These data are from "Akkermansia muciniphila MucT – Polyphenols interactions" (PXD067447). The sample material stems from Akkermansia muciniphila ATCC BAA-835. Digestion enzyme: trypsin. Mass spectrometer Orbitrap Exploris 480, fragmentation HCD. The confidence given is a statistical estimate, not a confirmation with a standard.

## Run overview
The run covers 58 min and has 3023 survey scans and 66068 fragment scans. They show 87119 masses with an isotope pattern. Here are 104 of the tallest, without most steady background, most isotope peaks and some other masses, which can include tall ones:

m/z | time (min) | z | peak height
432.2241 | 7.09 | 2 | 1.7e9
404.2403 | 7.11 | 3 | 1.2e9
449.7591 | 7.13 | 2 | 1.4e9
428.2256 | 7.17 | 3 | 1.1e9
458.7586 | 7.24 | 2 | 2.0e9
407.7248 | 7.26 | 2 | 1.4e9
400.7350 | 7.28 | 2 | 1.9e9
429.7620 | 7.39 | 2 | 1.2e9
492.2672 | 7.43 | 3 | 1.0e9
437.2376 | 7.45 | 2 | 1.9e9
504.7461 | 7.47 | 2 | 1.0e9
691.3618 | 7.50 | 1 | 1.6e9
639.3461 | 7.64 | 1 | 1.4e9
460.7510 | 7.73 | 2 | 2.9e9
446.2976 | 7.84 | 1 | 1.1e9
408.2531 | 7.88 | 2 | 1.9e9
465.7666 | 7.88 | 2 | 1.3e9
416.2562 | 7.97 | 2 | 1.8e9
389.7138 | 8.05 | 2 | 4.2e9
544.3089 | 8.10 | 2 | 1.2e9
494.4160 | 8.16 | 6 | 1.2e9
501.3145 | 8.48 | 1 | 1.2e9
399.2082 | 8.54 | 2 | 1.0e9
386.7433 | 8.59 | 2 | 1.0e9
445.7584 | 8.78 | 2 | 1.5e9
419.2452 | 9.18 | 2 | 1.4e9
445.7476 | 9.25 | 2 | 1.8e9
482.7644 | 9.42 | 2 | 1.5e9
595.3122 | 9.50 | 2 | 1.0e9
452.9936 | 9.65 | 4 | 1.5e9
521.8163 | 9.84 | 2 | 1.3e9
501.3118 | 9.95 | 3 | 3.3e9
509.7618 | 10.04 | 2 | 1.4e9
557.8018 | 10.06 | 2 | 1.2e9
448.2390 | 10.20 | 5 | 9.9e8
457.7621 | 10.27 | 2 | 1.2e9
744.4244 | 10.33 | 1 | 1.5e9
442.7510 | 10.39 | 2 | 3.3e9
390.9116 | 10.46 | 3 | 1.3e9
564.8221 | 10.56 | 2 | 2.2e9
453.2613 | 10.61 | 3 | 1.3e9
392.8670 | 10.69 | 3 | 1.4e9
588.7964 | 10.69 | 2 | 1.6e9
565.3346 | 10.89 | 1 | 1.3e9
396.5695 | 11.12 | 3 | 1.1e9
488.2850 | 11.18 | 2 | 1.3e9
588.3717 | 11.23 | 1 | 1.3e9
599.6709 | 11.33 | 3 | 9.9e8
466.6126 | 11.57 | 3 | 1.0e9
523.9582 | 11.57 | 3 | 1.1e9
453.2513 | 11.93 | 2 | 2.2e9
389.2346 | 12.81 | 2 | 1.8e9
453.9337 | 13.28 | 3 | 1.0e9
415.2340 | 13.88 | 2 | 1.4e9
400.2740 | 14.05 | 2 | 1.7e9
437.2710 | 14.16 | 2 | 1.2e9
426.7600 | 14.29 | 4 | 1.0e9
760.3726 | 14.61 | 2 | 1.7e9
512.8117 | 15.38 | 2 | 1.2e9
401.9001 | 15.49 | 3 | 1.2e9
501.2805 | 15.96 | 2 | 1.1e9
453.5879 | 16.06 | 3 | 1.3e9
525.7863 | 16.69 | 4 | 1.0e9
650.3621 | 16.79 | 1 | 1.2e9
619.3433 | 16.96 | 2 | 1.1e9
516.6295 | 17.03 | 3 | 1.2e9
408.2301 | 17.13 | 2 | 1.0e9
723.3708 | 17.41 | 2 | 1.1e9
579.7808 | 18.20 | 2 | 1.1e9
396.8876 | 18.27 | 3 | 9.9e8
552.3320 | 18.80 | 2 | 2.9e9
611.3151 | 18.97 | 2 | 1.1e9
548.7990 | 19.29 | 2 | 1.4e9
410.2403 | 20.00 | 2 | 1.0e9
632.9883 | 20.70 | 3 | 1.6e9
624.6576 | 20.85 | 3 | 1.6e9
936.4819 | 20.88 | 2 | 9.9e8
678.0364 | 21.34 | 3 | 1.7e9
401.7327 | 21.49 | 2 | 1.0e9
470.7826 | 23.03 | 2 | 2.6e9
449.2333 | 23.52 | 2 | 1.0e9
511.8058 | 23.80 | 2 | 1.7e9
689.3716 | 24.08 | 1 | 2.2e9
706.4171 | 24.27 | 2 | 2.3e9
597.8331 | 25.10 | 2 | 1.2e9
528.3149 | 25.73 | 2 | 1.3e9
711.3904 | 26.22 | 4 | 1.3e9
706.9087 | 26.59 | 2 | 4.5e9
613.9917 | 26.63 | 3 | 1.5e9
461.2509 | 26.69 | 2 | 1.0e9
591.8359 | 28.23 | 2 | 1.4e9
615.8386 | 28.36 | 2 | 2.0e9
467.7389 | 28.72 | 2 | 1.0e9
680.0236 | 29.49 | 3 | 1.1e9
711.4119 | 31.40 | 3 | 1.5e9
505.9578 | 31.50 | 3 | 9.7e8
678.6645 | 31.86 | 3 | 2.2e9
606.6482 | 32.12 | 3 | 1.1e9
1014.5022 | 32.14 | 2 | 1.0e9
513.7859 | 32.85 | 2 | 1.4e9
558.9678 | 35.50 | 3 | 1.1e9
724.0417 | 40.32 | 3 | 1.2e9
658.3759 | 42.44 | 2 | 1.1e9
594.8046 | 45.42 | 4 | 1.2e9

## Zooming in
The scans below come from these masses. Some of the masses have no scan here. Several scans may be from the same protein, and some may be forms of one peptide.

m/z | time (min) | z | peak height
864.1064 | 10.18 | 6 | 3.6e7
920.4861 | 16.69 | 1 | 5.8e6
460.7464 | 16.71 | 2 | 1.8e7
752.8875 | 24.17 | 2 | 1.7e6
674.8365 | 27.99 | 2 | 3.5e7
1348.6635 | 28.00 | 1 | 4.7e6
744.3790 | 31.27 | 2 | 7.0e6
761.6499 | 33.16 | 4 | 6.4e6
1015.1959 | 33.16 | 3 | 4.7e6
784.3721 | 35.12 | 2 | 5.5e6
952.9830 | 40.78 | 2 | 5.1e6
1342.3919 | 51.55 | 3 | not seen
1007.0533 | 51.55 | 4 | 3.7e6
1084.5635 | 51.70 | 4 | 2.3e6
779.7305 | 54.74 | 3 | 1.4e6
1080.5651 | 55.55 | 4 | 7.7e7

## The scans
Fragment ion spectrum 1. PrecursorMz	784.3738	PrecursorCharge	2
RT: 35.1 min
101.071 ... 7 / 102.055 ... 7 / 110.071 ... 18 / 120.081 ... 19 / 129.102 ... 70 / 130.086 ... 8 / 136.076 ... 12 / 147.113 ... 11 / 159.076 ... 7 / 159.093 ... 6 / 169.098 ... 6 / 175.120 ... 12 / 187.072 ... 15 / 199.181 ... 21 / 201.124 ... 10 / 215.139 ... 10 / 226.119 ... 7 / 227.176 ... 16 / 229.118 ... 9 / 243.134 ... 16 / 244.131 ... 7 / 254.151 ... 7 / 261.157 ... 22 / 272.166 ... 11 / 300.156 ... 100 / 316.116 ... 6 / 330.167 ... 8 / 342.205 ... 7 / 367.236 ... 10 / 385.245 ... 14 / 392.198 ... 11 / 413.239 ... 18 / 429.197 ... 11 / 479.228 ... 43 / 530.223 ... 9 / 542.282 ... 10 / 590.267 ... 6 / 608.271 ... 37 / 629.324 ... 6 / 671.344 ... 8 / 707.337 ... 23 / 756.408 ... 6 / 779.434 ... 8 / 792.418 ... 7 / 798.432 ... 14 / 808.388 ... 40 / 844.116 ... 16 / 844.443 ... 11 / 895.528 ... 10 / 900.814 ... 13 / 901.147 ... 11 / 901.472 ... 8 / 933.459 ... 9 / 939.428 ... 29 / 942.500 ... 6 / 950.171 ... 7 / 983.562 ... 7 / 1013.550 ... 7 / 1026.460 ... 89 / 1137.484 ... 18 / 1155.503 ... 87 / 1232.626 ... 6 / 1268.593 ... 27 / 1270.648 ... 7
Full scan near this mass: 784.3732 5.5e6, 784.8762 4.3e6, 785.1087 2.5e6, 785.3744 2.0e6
Putative peptide: ADLLESMTVESMNK, firm, 99%
Ions assigned: 300.156 = b3, 1026.460 = y9, 1155.503 = y10, 129.102 = y1-H2O, 479.228 = y4, 808.388 = y7, 608.271 = y5, 939.428 = y8, 1268.593 = y11, 707.337 = y6, 261.157 = y2, 199.181 = internal LL-CO, 1137.484 = y10-H2O, 413.239 = b4, 227.176 = internal LL, 243.134 = internal LE, 187.072 = b2, 385.245 = a4, 147.113 = y1, 392.198 = y3, 542.282 = b5, 215.139 = internal LE-CO, 201.124 = internal TV, 229.118 = internal DL, 330.167 = internal LES, 130.086 = y1-NH3, 244.131 = y2-NH3, 342.205 = internal DLL, 159.076 = a2, 102.055 = imm(E), 590.267 = y5-H2O

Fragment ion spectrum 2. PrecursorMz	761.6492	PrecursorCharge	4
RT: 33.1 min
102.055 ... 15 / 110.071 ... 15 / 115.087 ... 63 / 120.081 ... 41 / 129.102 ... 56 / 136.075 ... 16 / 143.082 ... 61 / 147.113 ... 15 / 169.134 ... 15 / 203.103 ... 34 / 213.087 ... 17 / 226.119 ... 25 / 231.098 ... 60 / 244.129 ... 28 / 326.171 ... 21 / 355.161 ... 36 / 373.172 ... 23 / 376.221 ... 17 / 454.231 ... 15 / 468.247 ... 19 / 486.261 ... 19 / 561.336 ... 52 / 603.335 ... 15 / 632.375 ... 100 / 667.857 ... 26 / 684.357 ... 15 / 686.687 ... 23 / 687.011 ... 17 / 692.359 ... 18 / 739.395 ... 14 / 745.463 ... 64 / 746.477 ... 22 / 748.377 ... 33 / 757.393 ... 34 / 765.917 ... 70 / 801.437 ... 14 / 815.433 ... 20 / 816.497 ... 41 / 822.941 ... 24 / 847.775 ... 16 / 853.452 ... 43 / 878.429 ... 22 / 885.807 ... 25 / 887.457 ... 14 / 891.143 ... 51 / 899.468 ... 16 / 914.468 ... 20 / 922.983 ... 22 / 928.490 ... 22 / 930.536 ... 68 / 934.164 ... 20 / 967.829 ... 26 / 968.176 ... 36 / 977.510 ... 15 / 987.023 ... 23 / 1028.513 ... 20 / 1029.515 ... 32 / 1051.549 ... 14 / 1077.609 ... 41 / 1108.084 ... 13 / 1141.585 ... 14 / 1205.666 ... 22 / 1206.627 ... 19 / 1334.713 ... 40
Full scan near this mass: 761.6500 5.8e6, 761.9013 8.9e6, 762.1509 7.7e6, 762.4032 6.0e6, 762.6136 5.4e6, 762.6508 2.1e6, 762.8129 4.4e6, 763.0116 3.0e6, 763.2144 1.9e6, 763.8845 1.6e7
Putative peptide: AATELNTELQKAENPVEQFNAIAGKTGAK, firm, 99%
Ions assigned: 632.375 = y7, 765.917 = y15 2+, 930.536 = y10, 745.463 = y8, 115.087 = a2, 143.082 = b2, 231.098 = internal TE, 129.102 = y1-H2O, 561.336 = y6, 891.143 = y25 3+, 853.452 = y24 3+, 1077.609 = y11, 120.081 = imm(F), 816.497 = y9, 1334.713 = y13, 355.161 = b4-H2O, 757.393 = b14 2+, 203.103 = internal TE-CO, 748.377 = b14-H2O 2+, 244.129 = b3, 667.857 = y13 2+, 967.829 = y27 3+, 226.119 = b3-H2O, 822.941 = y16 2+, 987.023 = y19 2+, 373.172 = b4, 1205.666 = y12, 922.983 = y18 2+, 326.171 = internal PVE, 934.164 = y26 3+, 815.433 = y23 3+, 914.468 = y18-NH3 2+, 486.261 = b5, 468.247 = b5-H2O, 1206.627 = b22 2+, 213.087 = internal TE-H2O, 376.221 = y4, 454.231 = internal PVEQ, 603.335 = y12 2+, 147.113 = y1, 102.055 = imm(E), 887.457 = y17 2+

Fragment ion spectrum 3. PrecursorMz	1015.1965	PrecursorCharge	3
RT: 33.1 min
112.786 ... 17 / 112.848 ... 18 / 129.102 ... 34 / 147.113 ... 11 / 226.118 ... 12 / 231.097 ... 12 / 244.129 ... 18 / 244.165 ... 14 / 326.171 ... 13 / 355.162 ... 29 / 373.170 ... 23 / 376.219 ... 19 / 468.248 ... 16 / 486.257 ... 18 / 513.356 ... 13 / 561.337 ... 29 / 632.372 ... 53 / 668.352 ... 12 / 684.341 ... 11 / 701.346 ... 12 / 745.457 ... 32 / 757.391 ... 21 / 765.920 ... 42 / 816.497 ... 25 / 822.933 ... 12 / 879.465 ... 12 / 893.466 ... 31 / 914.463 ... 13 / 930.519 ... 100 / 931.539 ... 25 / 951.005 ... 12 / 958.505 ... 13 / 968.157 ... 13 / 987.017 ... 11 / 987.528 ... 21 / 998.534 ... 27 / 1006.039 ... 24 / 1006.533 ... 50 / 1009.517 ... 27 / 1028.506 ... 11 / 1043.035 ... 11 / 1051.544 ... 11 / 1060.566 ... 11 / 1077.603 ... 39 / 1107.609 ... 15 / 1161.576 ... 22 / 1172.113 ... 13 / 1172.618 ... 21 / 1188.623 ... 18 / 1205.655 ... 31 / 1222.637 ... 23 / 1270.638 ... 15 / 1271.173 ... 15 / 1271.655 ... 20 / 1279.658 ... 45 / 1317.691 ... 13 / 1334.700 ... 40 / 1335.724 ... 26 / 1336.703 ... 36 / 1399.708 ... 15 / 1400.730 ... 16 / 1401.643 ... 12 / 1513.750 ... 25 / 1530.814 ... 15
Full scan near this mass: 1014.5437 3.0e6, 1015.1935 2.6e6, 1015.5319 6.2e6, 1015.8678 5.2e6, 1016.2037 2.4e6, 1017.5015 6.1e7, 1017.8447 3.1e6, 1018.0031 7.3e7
Same neutral mass as scan 2, at another charge and at about the same time. Shared peaks include that scan's y9, y10, y11, y12, y13, y15 2+, y16 2+ and y19 2+.
Putative peptide: AATELNTELQKAENPVEQFNAIAGKTGAK, firm, 99%
Ions assigned: 930.519 = y10, 632.372 = y7, 1279.658 = y24 2+, 765.920 = y15 2+, 1334.700 = y13, 1077.603 = y11, 129.102 = y1-H2O, 745.457 = y8, 1205.655 = y12, 355.162 = b4-H2O, 561.337 = y6, 1009.517 = precursor-NH3 3+, 1513.750 = b14, 816.497 = y9, 373.170 = b4, 1222.637 = y23 2+, 757.391 = b14 2+, 1172.618 = y22 2+ M+1, 376.219 = y4, 486.257 = b5, 244.129 = b3, 1188.623 = y12-NH3, 1400.730 = y26 2+, 468.248 = b5-H2O, 1399.708 = b13, 1530.814 = y15, 1107.609 = y21 2+, 1271.173 = y24-NH3 2+, 1270.638 = b24 2+, 326.171 = internal PVE, 1172.113 = y22 2+, 1317.691 = y13-NH3, 914.463 = y18-NH3 2+, 231.097 = internal TE, 701.346 = b7, 822.933 = y16 2+, 226.118 = b3-H2O, 1060.566 = y11-NH3, 147.113 = y1, 987.017 = y19 2+

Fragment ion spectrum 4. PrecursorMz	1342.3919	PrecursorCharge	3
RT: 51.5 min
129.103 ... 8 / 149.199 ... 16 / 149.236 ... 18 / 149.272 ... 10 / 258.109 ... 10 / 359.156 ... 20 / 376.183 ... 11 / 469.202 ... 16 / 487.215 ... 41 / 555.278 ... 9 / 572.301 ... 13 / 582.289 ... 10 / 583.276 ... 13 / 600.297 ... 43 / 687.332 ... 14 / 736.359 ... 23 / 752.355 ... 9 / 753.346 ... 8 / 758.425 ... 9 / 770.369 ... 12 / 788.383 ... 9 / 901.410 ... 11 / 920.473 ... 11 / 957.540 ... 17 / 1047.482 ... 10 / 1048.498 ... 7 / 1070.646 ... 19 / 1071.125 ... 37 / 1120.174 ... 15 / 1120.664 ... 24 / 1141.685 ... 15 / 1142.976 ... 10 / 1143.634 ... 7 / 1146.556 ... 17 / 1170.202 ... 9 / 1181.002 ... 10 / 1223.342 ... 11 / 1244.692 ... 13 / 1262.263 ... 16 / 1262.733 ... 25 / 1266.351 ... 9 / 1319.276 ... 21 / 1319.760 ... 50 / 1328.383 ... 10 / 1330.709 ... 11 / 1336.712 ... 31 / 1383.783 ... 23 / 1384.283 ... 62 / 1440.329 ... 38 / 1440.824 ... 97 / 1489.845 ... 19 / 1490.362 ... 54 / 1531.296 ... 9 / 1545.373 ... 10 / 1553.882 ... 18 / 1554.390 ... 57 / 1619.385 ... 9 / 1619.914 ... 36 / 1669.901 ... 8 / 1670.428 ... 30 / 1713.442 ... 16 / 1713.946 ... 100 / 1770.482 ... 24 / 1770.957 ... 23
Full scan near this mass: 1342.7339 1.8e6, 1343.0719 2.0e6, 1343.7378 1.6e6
Putative peptide: TGAEQISTMQVLENGQVVLIRLEGITPVKALPYETAR, good, 90%
Ions assigned: 1440.824 = y13-H2O, 1384.283 = y25 2+ M+1, 1554.390 = y28 2+ M+1, 600.297 = b6, 487.215 = b5, 1440.329 = y26 2+, 1336.712 = precursor-NH3 3+, 1383.783 = y25 2+, 736.359 = y6, 1319.276 = y24 2+, 359.156 = b4, 1489.845 = y27 2+, 1070.646 = y19 2+, 1553.882 = y28 2+, 957.540 = y17 2+, 1146.556 = b11, 1713.442 = y31 2+, 469.202 = b5-H2O, 1120.174 = y20 2+, 687.332 = b7, 572.301 = a6, 1244.692 = y11, 583.276 = b6-NH3, 770.369 = b8-H2O, 920.473 = y8, 901.410 = b9-H2O, 1545.373 = y28-NH3 2+, 258.109 = internal EQ, 582.289 = b6-H2O, 1047.482 = b10, 758.425 = y14 2+, 1619.385 = y29 2+, 788.383 = b8, 1669.901 = y30 2+

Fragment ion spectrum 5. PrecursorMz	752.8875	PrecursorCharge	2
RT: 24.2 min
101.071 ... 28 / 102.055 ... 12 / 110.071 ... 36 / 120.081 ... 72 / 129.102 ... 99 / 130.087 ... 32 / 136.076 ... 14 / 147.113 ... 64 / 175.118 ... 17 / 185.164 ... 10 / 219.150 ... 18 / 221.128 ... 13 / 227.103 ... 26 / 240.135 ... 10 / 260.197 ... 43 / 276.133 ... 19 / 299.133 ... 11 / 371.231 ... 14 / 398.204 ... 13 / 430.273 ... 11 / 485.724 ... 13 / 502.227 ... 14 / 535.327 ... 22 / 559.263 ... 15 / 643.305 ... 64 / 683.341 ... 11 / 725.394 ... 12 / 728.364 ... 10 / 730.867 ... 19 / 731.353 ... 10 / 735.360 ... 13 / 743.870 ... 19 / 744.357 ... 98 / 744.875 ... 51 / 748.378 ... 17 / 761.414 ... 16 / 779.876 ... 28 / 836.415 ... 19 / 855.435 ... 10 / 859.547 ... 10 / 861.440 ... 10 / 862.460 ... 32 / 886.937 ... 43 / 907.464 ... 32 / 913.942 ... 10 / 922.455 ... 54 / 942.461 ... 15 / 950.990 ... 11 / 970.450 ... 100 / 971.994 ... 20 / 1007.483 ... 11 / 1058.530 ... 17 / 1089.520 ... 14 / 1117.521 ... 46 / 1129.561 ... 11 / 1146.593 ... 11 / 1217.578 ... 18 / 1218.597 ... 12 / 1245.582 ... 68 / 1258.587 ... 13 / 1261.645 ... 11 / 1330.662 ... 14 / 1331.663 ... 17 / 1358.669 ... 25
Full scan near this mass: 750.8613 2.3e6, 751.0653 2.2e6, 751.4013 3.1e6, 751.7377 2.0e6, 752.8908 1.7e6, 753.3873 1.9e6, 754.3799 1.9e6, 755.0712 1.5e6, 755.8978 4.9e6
Putative peptide: RELEDTPEFQIK, firm, 99%
Ions assigned: 970.450 = b8, 129.102 = y1-H2O, 744.357 = b6, 120.081 = imm(F), 1245.582 = b10, 643.305 = b5, 147.113 = y1, 1117.521 = b9, 260.197 = y2, 862.460 = y7, 130.087 = y1-NH3, 101.071 = imm(Q), 227.103 = internal PE, 1358.669 = b11, 535.327 = y4, 743.870 = precursor-H2O 2+, 276.133 = internal FQ, 1217.578 = a10, 1331.663 = y11-H2O M+1, 761.414 = y6, 942.461 = a8, 559.263 = b9 2+, 1330.662 = y11-H2O, 1089.520 = y9-NH3, 502.227 = internal PEFQ, 371.231 = y3-NH3, 485.724 = b8 2+, 102.055 = imm(E)

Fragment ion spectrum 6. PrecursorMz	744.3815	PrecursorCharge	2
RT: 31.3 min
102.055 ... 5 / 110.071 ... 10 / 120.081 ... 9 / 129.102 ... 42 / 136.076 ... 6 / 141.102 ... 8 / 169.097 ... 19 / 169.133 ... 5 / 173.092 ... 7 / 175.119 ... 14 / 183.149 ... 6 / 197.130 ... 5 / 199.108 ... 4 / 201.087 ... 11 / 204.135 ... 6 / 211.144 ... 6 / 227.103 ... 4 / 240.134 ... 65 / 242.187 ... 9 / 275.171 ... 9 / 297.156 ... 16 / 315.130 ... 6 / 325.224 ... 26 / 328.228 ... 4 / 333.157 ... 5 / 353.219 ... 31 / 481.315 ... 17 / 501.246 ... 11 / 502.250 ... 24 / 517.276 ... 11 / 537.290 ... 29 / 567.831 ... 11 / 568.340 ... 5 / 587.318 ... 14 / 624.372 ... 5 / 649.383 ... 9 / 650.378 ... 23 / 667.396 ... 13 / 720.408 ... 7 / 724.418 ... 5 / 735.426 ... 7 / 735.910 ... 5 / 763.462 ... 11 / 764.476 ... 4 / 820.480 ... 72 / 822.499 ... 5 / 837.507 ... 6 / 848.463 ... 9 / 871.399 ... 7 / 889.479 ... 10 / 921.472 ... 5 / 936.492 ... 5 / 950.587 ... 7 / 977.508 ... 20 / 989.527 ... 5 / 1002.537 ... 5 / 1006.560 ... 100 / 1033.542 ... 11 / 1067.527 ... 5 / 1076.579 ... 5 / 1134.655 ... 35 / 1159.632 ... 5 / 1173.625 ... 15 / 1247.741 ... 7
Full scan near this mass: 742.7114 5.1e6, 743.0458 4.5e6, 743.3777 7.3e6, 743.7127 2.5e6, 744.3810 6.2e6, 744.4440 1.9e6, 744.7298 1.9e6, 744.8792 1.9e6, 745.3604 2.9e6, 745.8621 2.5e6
Putative peptide: AENPVEQFNAIAGK, good, 90%
Ions assigned: 129.102 = y1-H2O, 977.508 = y9, 1173.625 = y11, 587.318 = y11 2+, 201.087 = b2, 120.081 = imm(F), 275.171 = y3, 848.463 = y8, 720.408 = y7, 173.092 = a2, 204.135 = y2, 315.130 = b3, 1076.579 = y10, 102.055 = imm(E)

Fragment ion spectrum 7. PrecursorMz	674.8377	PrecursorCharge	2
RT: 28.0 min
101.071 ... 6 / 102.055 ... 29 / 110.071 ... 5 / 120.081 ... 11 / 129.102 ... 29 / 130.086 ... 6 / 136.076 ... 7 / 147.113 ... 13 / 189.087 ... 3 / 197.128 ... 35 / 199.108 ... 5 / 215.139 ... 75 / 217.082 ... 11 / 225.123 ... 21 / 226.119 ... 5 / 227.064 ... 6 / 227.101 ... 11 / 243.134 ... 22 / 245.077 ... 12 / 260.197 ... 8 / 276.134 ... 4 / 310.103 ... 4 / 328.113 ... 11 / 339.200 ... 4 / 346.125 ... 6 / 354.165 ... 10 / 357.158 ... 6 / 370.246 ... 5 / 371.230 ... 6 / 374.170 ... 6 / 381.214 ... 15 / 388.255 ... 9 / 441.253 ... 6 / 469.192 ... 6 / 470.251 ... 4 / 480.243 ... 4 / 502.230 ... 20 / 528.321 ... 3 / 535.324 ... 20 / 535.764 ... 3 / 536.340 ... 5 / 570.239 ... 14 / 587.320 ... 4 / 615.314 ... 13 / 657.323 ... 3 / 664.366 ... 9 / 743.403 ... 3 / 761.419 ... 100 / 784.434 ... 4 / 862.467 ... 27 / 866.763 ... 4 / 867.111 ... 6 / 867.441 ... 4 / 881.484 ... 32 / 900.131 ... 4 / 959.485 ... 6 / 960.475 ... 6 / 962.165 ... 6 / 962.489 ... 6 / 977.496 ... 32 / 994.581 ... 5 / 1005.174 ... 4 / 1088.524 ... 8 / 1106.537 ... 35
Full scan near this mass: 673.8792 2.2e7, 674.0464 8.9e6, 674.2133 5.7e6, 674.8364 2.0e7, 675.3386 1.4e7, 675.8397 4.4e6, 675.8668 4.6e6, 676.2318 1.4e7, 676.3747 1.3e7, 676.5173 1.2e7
Relative to scan 5, this peptide measures about 156.10 Da lighter. The peaks in common include scan 5's y1, y2, y4, y6 and y7.
Putative peptide: ELEDTPEFQIK, firm, 99%
Ions assigned: 761.419 = y6, 215.139 = a2, 1106.537 = y9, 977.496 = y8, 129.102 = y1-H2O, 102.055 = a1, 862.467 = y7, 243.134 = b2, 225.123 = b2-H2O, 502.230 = internal PEFQ, 535.324 = y4, 381.214 = y6 2+, 570.239 = b5-H2O, 147.113 = y1, 615.314 = internal PEFQI, 245.077 = internal ED, 328.113 = internal EDT-H2O, 120.081 = imm(F), 217.082 = internal DT, 227.101 = internal PE, 354.165 = b3-H2O, 388.255 = y3, 664.366 = y5, 1088.524 = y9-H2O, 260.197 = y2, 374.170 = internal PEF, 469.192 = b4-H2O, 101.071 = imm(Q), 227.064 = internal ED-H2O, 346.125 = internal EDT, 959.485 = y8-H2O, 960.475 = y8-NH3, 130.086 = y1-NH3, 371.230 = y3-NH3, 199.108 = internal TP, 370.246 = y3-H2O, 480.243 = y8-H2O 2+, 276.134 = internal FQ, 189.087 = internal DT-CO, 743.403 = y6-H2O

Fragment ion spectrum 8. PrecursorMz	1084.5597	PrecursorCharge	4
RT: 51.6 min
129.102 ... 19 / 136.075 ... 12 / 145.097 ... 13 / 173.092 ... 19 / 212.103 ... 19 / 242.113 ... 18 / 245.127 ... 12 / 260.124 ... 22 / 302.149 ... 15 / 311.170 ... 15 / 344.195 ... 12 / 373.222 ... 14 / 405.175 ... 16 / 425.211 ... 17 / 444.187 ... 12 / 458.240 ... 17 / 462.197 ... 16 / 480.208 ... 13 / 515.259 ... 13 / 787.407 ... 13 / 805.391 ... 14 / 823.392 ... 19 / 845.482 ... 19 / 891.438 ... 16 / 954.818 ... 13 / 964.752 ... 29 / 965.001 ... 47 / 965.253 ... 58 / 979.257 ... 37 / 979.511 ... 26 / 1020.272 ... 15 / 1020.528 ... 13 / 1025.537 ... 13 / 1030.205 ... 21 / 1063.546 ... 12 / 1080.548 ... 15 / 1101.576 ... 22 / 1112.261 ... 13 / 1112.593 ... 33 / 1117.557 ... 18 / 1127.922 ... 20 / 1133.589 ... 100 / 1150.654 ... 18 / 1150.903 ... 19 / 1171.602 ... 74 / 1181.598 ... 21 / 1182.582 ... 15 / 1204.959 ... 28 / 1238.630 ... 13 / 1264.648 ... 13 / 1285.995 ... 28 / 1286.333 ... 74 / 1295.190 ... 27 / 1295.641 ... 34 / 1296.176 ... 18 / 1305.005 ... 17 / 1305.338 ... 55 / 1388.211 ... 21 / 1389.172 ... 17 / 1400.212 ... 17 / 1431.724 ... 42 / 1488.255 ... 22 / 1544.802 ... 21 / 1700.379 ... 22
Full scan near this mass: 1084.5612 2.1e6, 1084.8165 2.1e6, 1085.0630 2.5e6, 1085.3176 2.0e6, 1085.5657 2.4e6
Putative peptide: TASYGPFVNPNVLLSSVNLQNAKTQEELQSLLERAM[Oxidation]NSR, good, 90%
Ions assigned: 1133.589 = y30 3+, 1286.333 = y34 3+ M+1, 1171.602 = y31 3+, 1305.338 = y35 3+ M+1, 1431.724 = y25 2+, 1285.995 = y34 3+, 260.124 = b3, 1488.255 = y26 2+, 1181.598 = y20 2+, 1388.211 = y24 2+, 1030.205 = y27 3+, 1544.802 = y27 2+, 173.092 = b2, 823.392 = b8, 242.113 = b3-H2O, 1117.557 = y19 2+, 458.240 = internal PFVN, 425.211 = internal VNPN, 1305.005 = y35 3+, 405.175 = b4-H2O, 462.197 = b5-H2O, 302.149 = internal GPF, 311.170 = internal VNP, 805.391 = b8-H2O, 480.208 = b5, 954.818 = y25 3+, 145.097 = a2, 245.127 = y2-NH3, 136.075 = imm(Y), 344.195 = internal PFV

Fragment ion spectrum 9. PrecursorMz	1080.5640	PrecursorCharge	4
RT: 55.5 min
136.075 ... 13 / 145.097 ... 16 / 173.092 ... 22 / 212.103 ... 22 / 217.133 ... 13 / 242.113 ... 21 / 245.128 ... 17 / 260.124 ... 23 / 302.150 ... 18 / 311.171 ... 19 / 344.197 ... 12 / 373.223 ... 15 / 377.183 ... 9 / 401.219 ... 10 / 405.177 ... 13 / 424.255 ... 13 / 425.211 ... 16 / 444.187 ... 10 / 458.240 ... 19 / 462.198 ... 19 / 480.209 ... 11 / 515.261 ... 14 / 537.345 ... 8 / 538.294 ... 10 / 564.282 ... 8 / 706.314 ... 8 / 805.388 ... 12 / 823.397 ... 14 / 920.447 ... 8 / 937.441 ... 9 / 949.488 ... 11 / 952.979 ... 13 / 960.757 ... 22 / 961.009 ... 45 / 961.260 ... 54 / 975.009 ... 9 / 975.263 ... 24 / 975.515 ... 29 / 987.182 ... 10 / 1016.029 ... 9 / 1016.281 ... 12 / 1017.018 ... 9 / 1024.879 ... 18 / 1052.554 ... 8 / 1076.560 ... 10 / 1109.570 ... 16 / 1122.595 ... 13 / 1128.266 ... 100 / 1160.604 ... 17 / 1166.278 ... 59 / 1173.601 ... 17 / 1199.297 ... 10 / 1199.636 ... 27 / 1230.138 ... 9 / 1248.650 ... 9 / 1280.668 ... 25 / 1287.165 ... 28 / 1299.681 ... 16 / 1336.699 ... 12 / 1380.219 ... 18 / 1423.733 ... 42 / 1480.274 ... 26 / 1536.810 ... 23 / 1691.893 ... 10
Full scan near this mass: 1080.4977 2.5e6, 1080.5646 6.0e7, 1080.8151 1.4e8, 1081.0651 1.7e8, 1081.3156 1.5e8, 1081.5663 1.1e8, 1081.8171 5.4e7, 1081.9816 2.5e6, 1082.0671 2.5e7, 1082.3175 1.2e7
Compared with scan 8, the neutral mass is about 15.98 Da lighter. Recurring here: scan 8's b2, b3, b5 and b8. Moved by the same mass, divided by the ion's charge: that scan's y19 2+ to 1109.570, y20 2+ to 1173.601, y24 2+ to 1380.219, y25 2+ to 1423.733, y25 3+ to 949.488.
Putative peptide: TASYGPFVNPNVLLSSVNLQNAKTQEELQSLLERAMNSR, firm, 99%
Ions assigned: 1128.266 = y30 3+, 1166.278 = y31 3+, 1423.733 = y25 2+, 1287.165 = y22 2+, 1199.636 = b23-NH3 2+, 1480.274 = y26 2+, 1280.668 = y34 3+, 1536.810 = y27 2+, 260.124 = b3, 173.092 = b2, 212.103 = internal NP, 242.113 = b3-H2O, 458.240 = internal PFVN, 311.171 = internal VNP, 462.198 = b5-H2O, 1024.879 = y27 3+, 302.150 = internal GPF, 1380.219 = y24 2+, 245.128 = y2-NH3, 1173.601 = y20 2+, 425.211 = internal VNPN, 1299.681 = y35 3+, 1109.570 = y19 2+, 145.097 = a2, 823.397 = b8, 424.255 = internal PNVL, 405.177 = b4-H2O, 136.075 = imm(Y), 952.979 = y16 2+, 805.388 = b8-H2O, 344.197 = internal PFV, 1336.699 = y23 2+, 949.488 = y25 3+, 480.209 = b5, 401.219 = internal GPFV, 1691.893 = y30 2+, 987.182 = y26 3+, 1199.297 = y32 3+, 937.441 = b9, 1230.138 = y21 2+, 1017.018 = y17 2+, 706.314 = b7-H2O, 1052.554 = y18 2+

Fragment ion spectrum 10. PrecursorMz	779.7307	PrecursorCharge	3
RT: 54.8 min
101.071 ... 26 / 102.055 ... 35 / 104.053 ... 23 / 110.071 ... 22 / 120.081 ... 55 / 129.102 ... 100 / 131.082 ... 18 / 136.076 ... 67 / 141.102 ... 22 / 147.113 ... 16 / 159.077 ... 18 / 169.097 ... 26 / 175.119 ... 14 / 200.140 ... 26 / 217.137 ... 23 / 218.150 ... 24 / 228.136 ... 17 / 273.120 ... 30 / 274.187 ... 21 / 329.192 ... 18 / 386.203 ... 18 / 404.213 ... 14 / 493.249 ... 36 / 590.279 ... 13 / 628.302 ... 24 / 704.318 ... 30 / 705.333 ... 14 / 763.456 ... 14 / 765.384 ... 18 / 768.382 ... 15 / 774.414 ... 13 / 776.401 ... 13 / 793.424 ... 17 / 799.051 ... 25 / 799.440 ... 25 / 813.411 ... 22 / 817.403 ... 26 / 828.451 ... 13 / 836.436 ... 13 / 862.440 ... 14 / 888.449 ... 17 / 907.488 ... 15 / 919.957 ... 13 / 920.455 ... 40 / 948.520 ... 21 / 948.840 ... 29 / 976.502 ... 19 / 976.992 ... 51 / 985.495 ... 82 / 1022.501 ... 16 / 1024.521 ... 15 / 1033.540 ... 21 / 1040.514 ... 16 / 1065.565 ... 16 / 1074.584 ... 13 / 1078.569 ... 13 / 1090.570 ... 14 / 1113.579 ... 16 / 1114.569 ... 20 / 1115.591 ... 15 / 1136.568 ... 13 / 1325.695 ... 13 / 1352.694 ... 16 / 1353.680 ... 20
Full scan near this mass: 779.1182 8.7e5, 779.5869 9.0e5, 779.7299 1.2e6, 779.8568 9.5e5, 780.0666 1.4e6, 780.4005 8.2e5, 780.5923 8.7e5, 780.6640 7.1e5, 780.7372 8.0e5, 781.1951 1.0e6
Putative peptide: SANLLDVAFSLAGAPALNADADAK and a sodium ion in place of a proton (+21.982 Da), position not fixed by the fragments, good, 90%
Ions assigned: 129.102 = y1-H2O, 985.495 = y10, 120.081 = imm(F), 493.249 = y10 2+, 273.120 = b3, 704.318 = y7, 817.403 = y8, 200.140 = y2-H2O, 218.150 = y2, 976.502 = y20 2+, 386.203 = b4, 159.077 = b2, 131.082 = a2, 888.449 = y9, 147.113 = y1, 1022.501 = b10-H2O, 1040.514 = b10, 1352.694 = b14, 1024.521 = y21-NH3 2+, 404.213 = y4, 919.957 = y19 2+, 590.279 = y6, 1136.568 = b11-NH3

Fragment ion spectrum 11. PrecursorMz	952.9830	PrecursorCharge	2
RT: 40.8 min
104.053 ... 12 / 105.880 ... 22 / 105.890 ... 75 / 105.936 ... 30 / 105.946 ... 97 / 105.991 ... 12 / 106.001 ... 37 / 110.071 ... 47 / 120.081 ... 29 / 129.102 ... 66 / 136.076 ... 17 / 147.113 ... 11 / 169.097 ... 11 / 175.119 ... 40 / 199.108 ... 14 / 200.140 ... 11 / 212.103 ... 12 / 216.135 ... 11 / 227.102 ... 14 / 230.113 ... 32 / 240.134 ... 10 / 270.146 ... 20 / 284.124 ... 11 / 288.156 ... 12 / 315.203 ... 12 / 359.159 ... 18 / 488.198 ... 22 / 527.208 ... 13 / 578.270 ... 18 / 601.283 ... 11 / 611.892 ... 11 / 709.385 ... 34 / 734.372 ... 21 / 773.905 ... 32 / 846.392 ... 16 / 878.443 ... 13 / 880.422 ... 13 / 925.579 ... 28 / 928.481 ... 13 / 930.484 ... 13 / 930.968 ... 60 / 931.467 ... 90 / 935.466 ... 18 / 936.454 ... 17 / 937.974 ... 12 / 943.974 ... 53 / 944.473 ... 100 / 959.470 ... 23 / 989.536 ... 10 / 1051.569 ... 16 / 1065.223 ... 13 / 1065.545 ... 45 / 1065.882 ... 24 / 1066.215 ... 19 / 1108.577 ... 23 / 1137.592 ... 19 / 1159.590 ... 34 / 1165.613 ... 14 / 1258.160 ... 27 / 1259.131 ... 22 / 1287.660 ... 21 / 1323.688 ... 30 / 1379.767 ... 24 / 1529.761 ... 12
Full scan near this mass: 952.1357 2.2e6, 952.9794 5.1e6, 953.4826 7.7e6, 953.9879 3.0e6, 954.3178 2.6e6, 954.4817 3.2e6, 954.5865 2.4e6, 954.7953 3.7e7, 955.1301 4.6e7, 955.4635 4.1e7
Putative peptide: TQEELQSLLERAMNSR, firm, 99%
Ions assigned: 944.473 = precursor-NH3 2+, 943.974 = precursor-H2O 2+, 175.119 = y1, 709.385 = y12 2+, 1159.590 = y10-NH3, 773.905 = y13 2+, 230.113 = b2, 959.470 = y8-NH3, 488.198 = b4, 734.372 = y6, 359.159 = b3, 578.270 = y5, 846.392 = y7-NH3, 104.053 = imm(M), 212.103 = b2-H2O, 1529.761 = b13, 601.283 = b5

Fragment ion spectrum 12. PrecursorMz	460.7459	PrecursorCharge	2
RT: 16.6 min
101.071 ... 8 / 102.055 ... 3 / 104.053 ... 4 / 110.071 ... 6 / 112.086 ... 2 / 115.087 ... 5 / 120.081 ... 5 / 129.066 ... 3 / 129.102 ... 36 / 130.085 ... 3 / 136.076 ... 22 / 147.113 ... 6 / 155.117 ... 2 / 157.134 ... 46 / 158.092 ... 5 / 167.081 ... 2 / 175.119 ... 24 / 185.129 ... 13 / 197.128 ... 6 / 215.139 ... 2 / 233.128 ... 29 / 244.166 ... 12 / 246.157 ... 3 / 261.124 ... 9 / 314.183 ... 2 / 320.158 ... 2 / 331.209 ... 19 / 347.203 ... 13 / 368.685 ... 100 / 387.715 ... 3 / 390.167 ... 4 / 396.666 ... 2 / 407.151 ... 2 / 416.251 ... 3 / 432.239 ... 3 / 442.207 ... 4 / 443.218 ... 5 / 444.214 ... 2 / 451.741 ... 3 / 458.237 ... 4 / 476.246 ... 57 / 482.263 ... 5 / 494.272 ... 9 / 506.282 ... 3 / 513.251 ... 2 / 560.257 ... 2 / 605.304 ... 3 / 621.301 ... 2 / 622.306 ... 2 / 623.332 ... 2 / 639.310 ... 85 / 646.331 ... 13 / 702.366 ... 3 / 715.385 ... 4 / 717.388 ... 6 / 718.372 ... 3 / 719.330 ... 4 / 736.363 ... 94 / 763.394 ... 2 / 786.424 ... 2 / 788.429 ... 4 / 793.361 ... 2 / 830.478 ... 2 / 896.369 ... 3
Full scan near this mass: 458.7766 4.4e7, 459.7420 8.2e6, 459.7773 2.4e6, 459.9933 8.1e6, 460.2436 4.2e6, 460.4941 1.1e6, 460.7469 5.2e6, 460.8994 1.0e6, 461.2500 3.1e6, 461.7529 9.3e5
Putative peptide: ALPYETAR, firm, 99%
Ions assigned: 368.685 = y6 2+, 736.363 = y6, 639.310 = y5, 476.246 = y4, 157.134 = a2, 233.128 = internal PY-CO, 175.119 = y1, 136.076 = imm(Y), 347.203 = y3, 185.129 = b2, 261.124 = internal PY, 158.092 = y1-NH3, 390.167 = internal PYE, 719.330 = y6-NH3, 458.237 = y4-H2O, 102.055 = imm(E), 246.157 = y2, 451.741 = precursor-H2O 2+, 112.086 = imm(R-NH3), 320.158 = y5 2+, 621.301 = y5-H2O

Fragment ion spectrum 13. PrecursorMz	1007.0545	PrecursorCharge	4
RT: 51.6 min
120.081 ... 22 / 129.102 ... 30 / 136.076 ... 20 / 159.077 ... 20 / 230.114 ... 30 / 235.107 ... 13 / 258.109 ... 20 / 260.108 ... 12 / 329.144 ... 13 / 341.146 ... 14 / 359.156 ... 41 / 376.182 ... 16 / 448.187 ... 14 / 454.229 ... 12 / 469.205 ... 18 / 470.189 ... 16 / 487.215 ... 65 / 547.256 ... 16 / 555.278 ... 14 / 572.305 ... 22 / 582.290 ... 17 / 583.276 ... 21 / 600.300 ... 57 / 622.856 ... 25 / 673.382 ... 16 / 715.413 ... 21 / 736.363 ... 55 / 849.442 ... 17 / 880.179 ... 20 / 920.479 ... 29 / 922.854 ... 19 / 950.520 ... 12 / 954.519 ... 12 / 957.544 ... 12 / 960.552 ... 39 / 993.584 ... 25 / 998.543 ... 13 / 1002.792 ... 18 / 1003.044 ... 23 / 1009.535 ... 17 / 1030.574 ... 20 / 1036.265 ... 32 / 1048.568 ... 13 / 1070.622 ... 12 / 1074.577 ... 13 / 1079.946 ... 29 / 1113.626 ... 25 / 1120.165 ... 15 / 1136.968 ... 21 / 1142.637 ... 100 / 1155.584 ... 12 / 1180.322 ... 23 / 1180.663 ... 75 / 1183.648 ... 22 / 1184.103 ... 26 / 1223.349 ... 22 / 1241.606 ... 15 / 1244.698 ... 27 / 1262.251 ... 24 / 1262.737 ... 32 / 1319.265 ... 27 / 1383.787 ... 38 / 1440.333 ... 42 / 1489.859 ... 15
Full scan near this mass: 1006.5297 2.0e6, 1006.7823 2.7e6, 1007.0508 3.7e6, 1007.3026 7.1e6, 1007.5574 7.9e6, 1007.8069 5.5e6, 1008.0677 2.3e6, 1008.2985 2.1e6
Same neutral mass as scan 4, at another charge and at about the same time. Shared peaks include scan 4's y11, y17 2+, y19 2+, y20 2+, y24 2+, y25 2+, y26 2+ and y27 2+.
Putative peptide: TGAEQISTMQVLENGQVVLIRLEGITPVKALPYETAR, firm, 99%
Ions assigned: 1142.637 = y31 3+, 1180.663 = y32 3+ M+1, 487.215 = b5, 600.300 = b6, 736.363 = y6, 1440.333 = y26 2+, 359.156 = b4, 960.552 = y26 3+, 1383.787 = y25 2+, 1036.265 = y28 3+, 230.114 = b3, 1079.946 = y29 3+, 920.479 = y8, 1319.265 = y24 2+, 1244.698 = y11, 993.584 = y27 3+, 622.856 = y11 2+, 1113.626 = y30 3+, 1262.251 = y23 2+, 1180.322 = y32 3+, 1003.044 = precursor-NH3 4+ M+1, 572.305 = a6, 583.276 = b6-NH3, 1030.574 = y9-H2O, 159.077 = b2, 258.109 = internal EQ, 136.076 = imm(Y), 922.854 = y25 3+, 469.205 = b5-H2O, 1002.792 = precursor-NH3 4+, 582.290 = b6-H2O, 849.442 = y7, 470.189 = b5-NH3, 673.382 = y12 2+, 1489.859 = y27 2+, 1241.606 = b12-H2O, 1120.165 = y20 2+, 341.146 = b4-H2O, 448.187 = internal STMQ, 329.144 = internal AEQ, 1048.568 = y9, 260.108 = internal MQ, 1070.622 = y19 2+, 957.544 = y17 2+

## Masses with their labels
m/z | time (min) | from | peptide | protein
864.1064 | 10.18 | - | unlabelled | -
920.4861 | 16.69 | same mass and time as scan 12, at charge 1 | ALPYETAR | Uncharacterized protein (B2ULN2)
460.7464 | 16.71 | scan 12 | ALPYETAR | Uncharacterized protein (B2ULN2)
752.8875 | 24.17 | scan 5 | RELEDTPEFQIK | Uncharacterized protein (B2ULN2)
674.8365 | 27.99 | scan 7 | ELEDTPEFQIK | Uncharacterized protein (B2ULN2)
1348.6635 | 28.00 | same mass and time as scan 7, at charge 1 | ELEDTPEFQIK | Uncharacterized protein (B2ULN2)
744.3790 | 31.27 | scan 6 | AENPVEQFNAIAGK | Uncharacterized protein (B2ULN2)
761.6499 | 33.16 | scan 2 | AATELNTELQKAENPVEQFNAIAGKTGAK | Uncharacterized protein (B2ULN2)
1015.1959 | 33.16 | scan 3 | AATELNTELQKAENPVEQFNAIAGKTGAK | Uncharacterized protein (B2ULN2)
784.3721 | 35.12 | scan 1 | ADLLESMTVESMNK | Uncharacterized protein (B2ULN2)
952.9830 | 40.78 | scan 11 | TQEELQSLLERAMNSR | Uncharacterized protein (B2ULN2)
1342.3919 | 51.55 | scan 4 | TGAEQISTMQVLENGQVVLIRLEGITPVKALPYETAR | Uncharacterized protein (B2ULN2)
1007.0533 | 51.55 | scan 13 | TGAEQISTMQVLENGQVVLIRLEGITPVKALPYETAR | Uncharacterized protein (B2ULN2)
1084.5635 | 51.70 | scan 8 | TASYGPFVNPNVLLSSVNLQNAKTQEELQSLLERAM[Oxidation]NSR | Uncharacterized protein (B2ULN2)
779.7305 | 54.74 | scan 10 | SANLLDVAFSLAGAPALNADADAK plus a sodium ion in place of a proton (+21.982 Da), site not determined | Uncharacterized protein (B2ULN2)
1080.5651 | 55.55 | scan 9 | TASYGPFVNPNVLLSSVNLQNAKTQEELQSLLERAMNSR | Uncharacterized protein (B2ULN2)

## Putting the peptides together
- Scans 1, 2, 3, 4, 5, 6, 7, 8, 9, 10, 11, 12 and 13: 10 peptides of Uncharacterized protein (Amuc_1599, B2ULN2). These scans cover residues 342-365, 374-410, 415-496 and 539-550 of its 591 residues.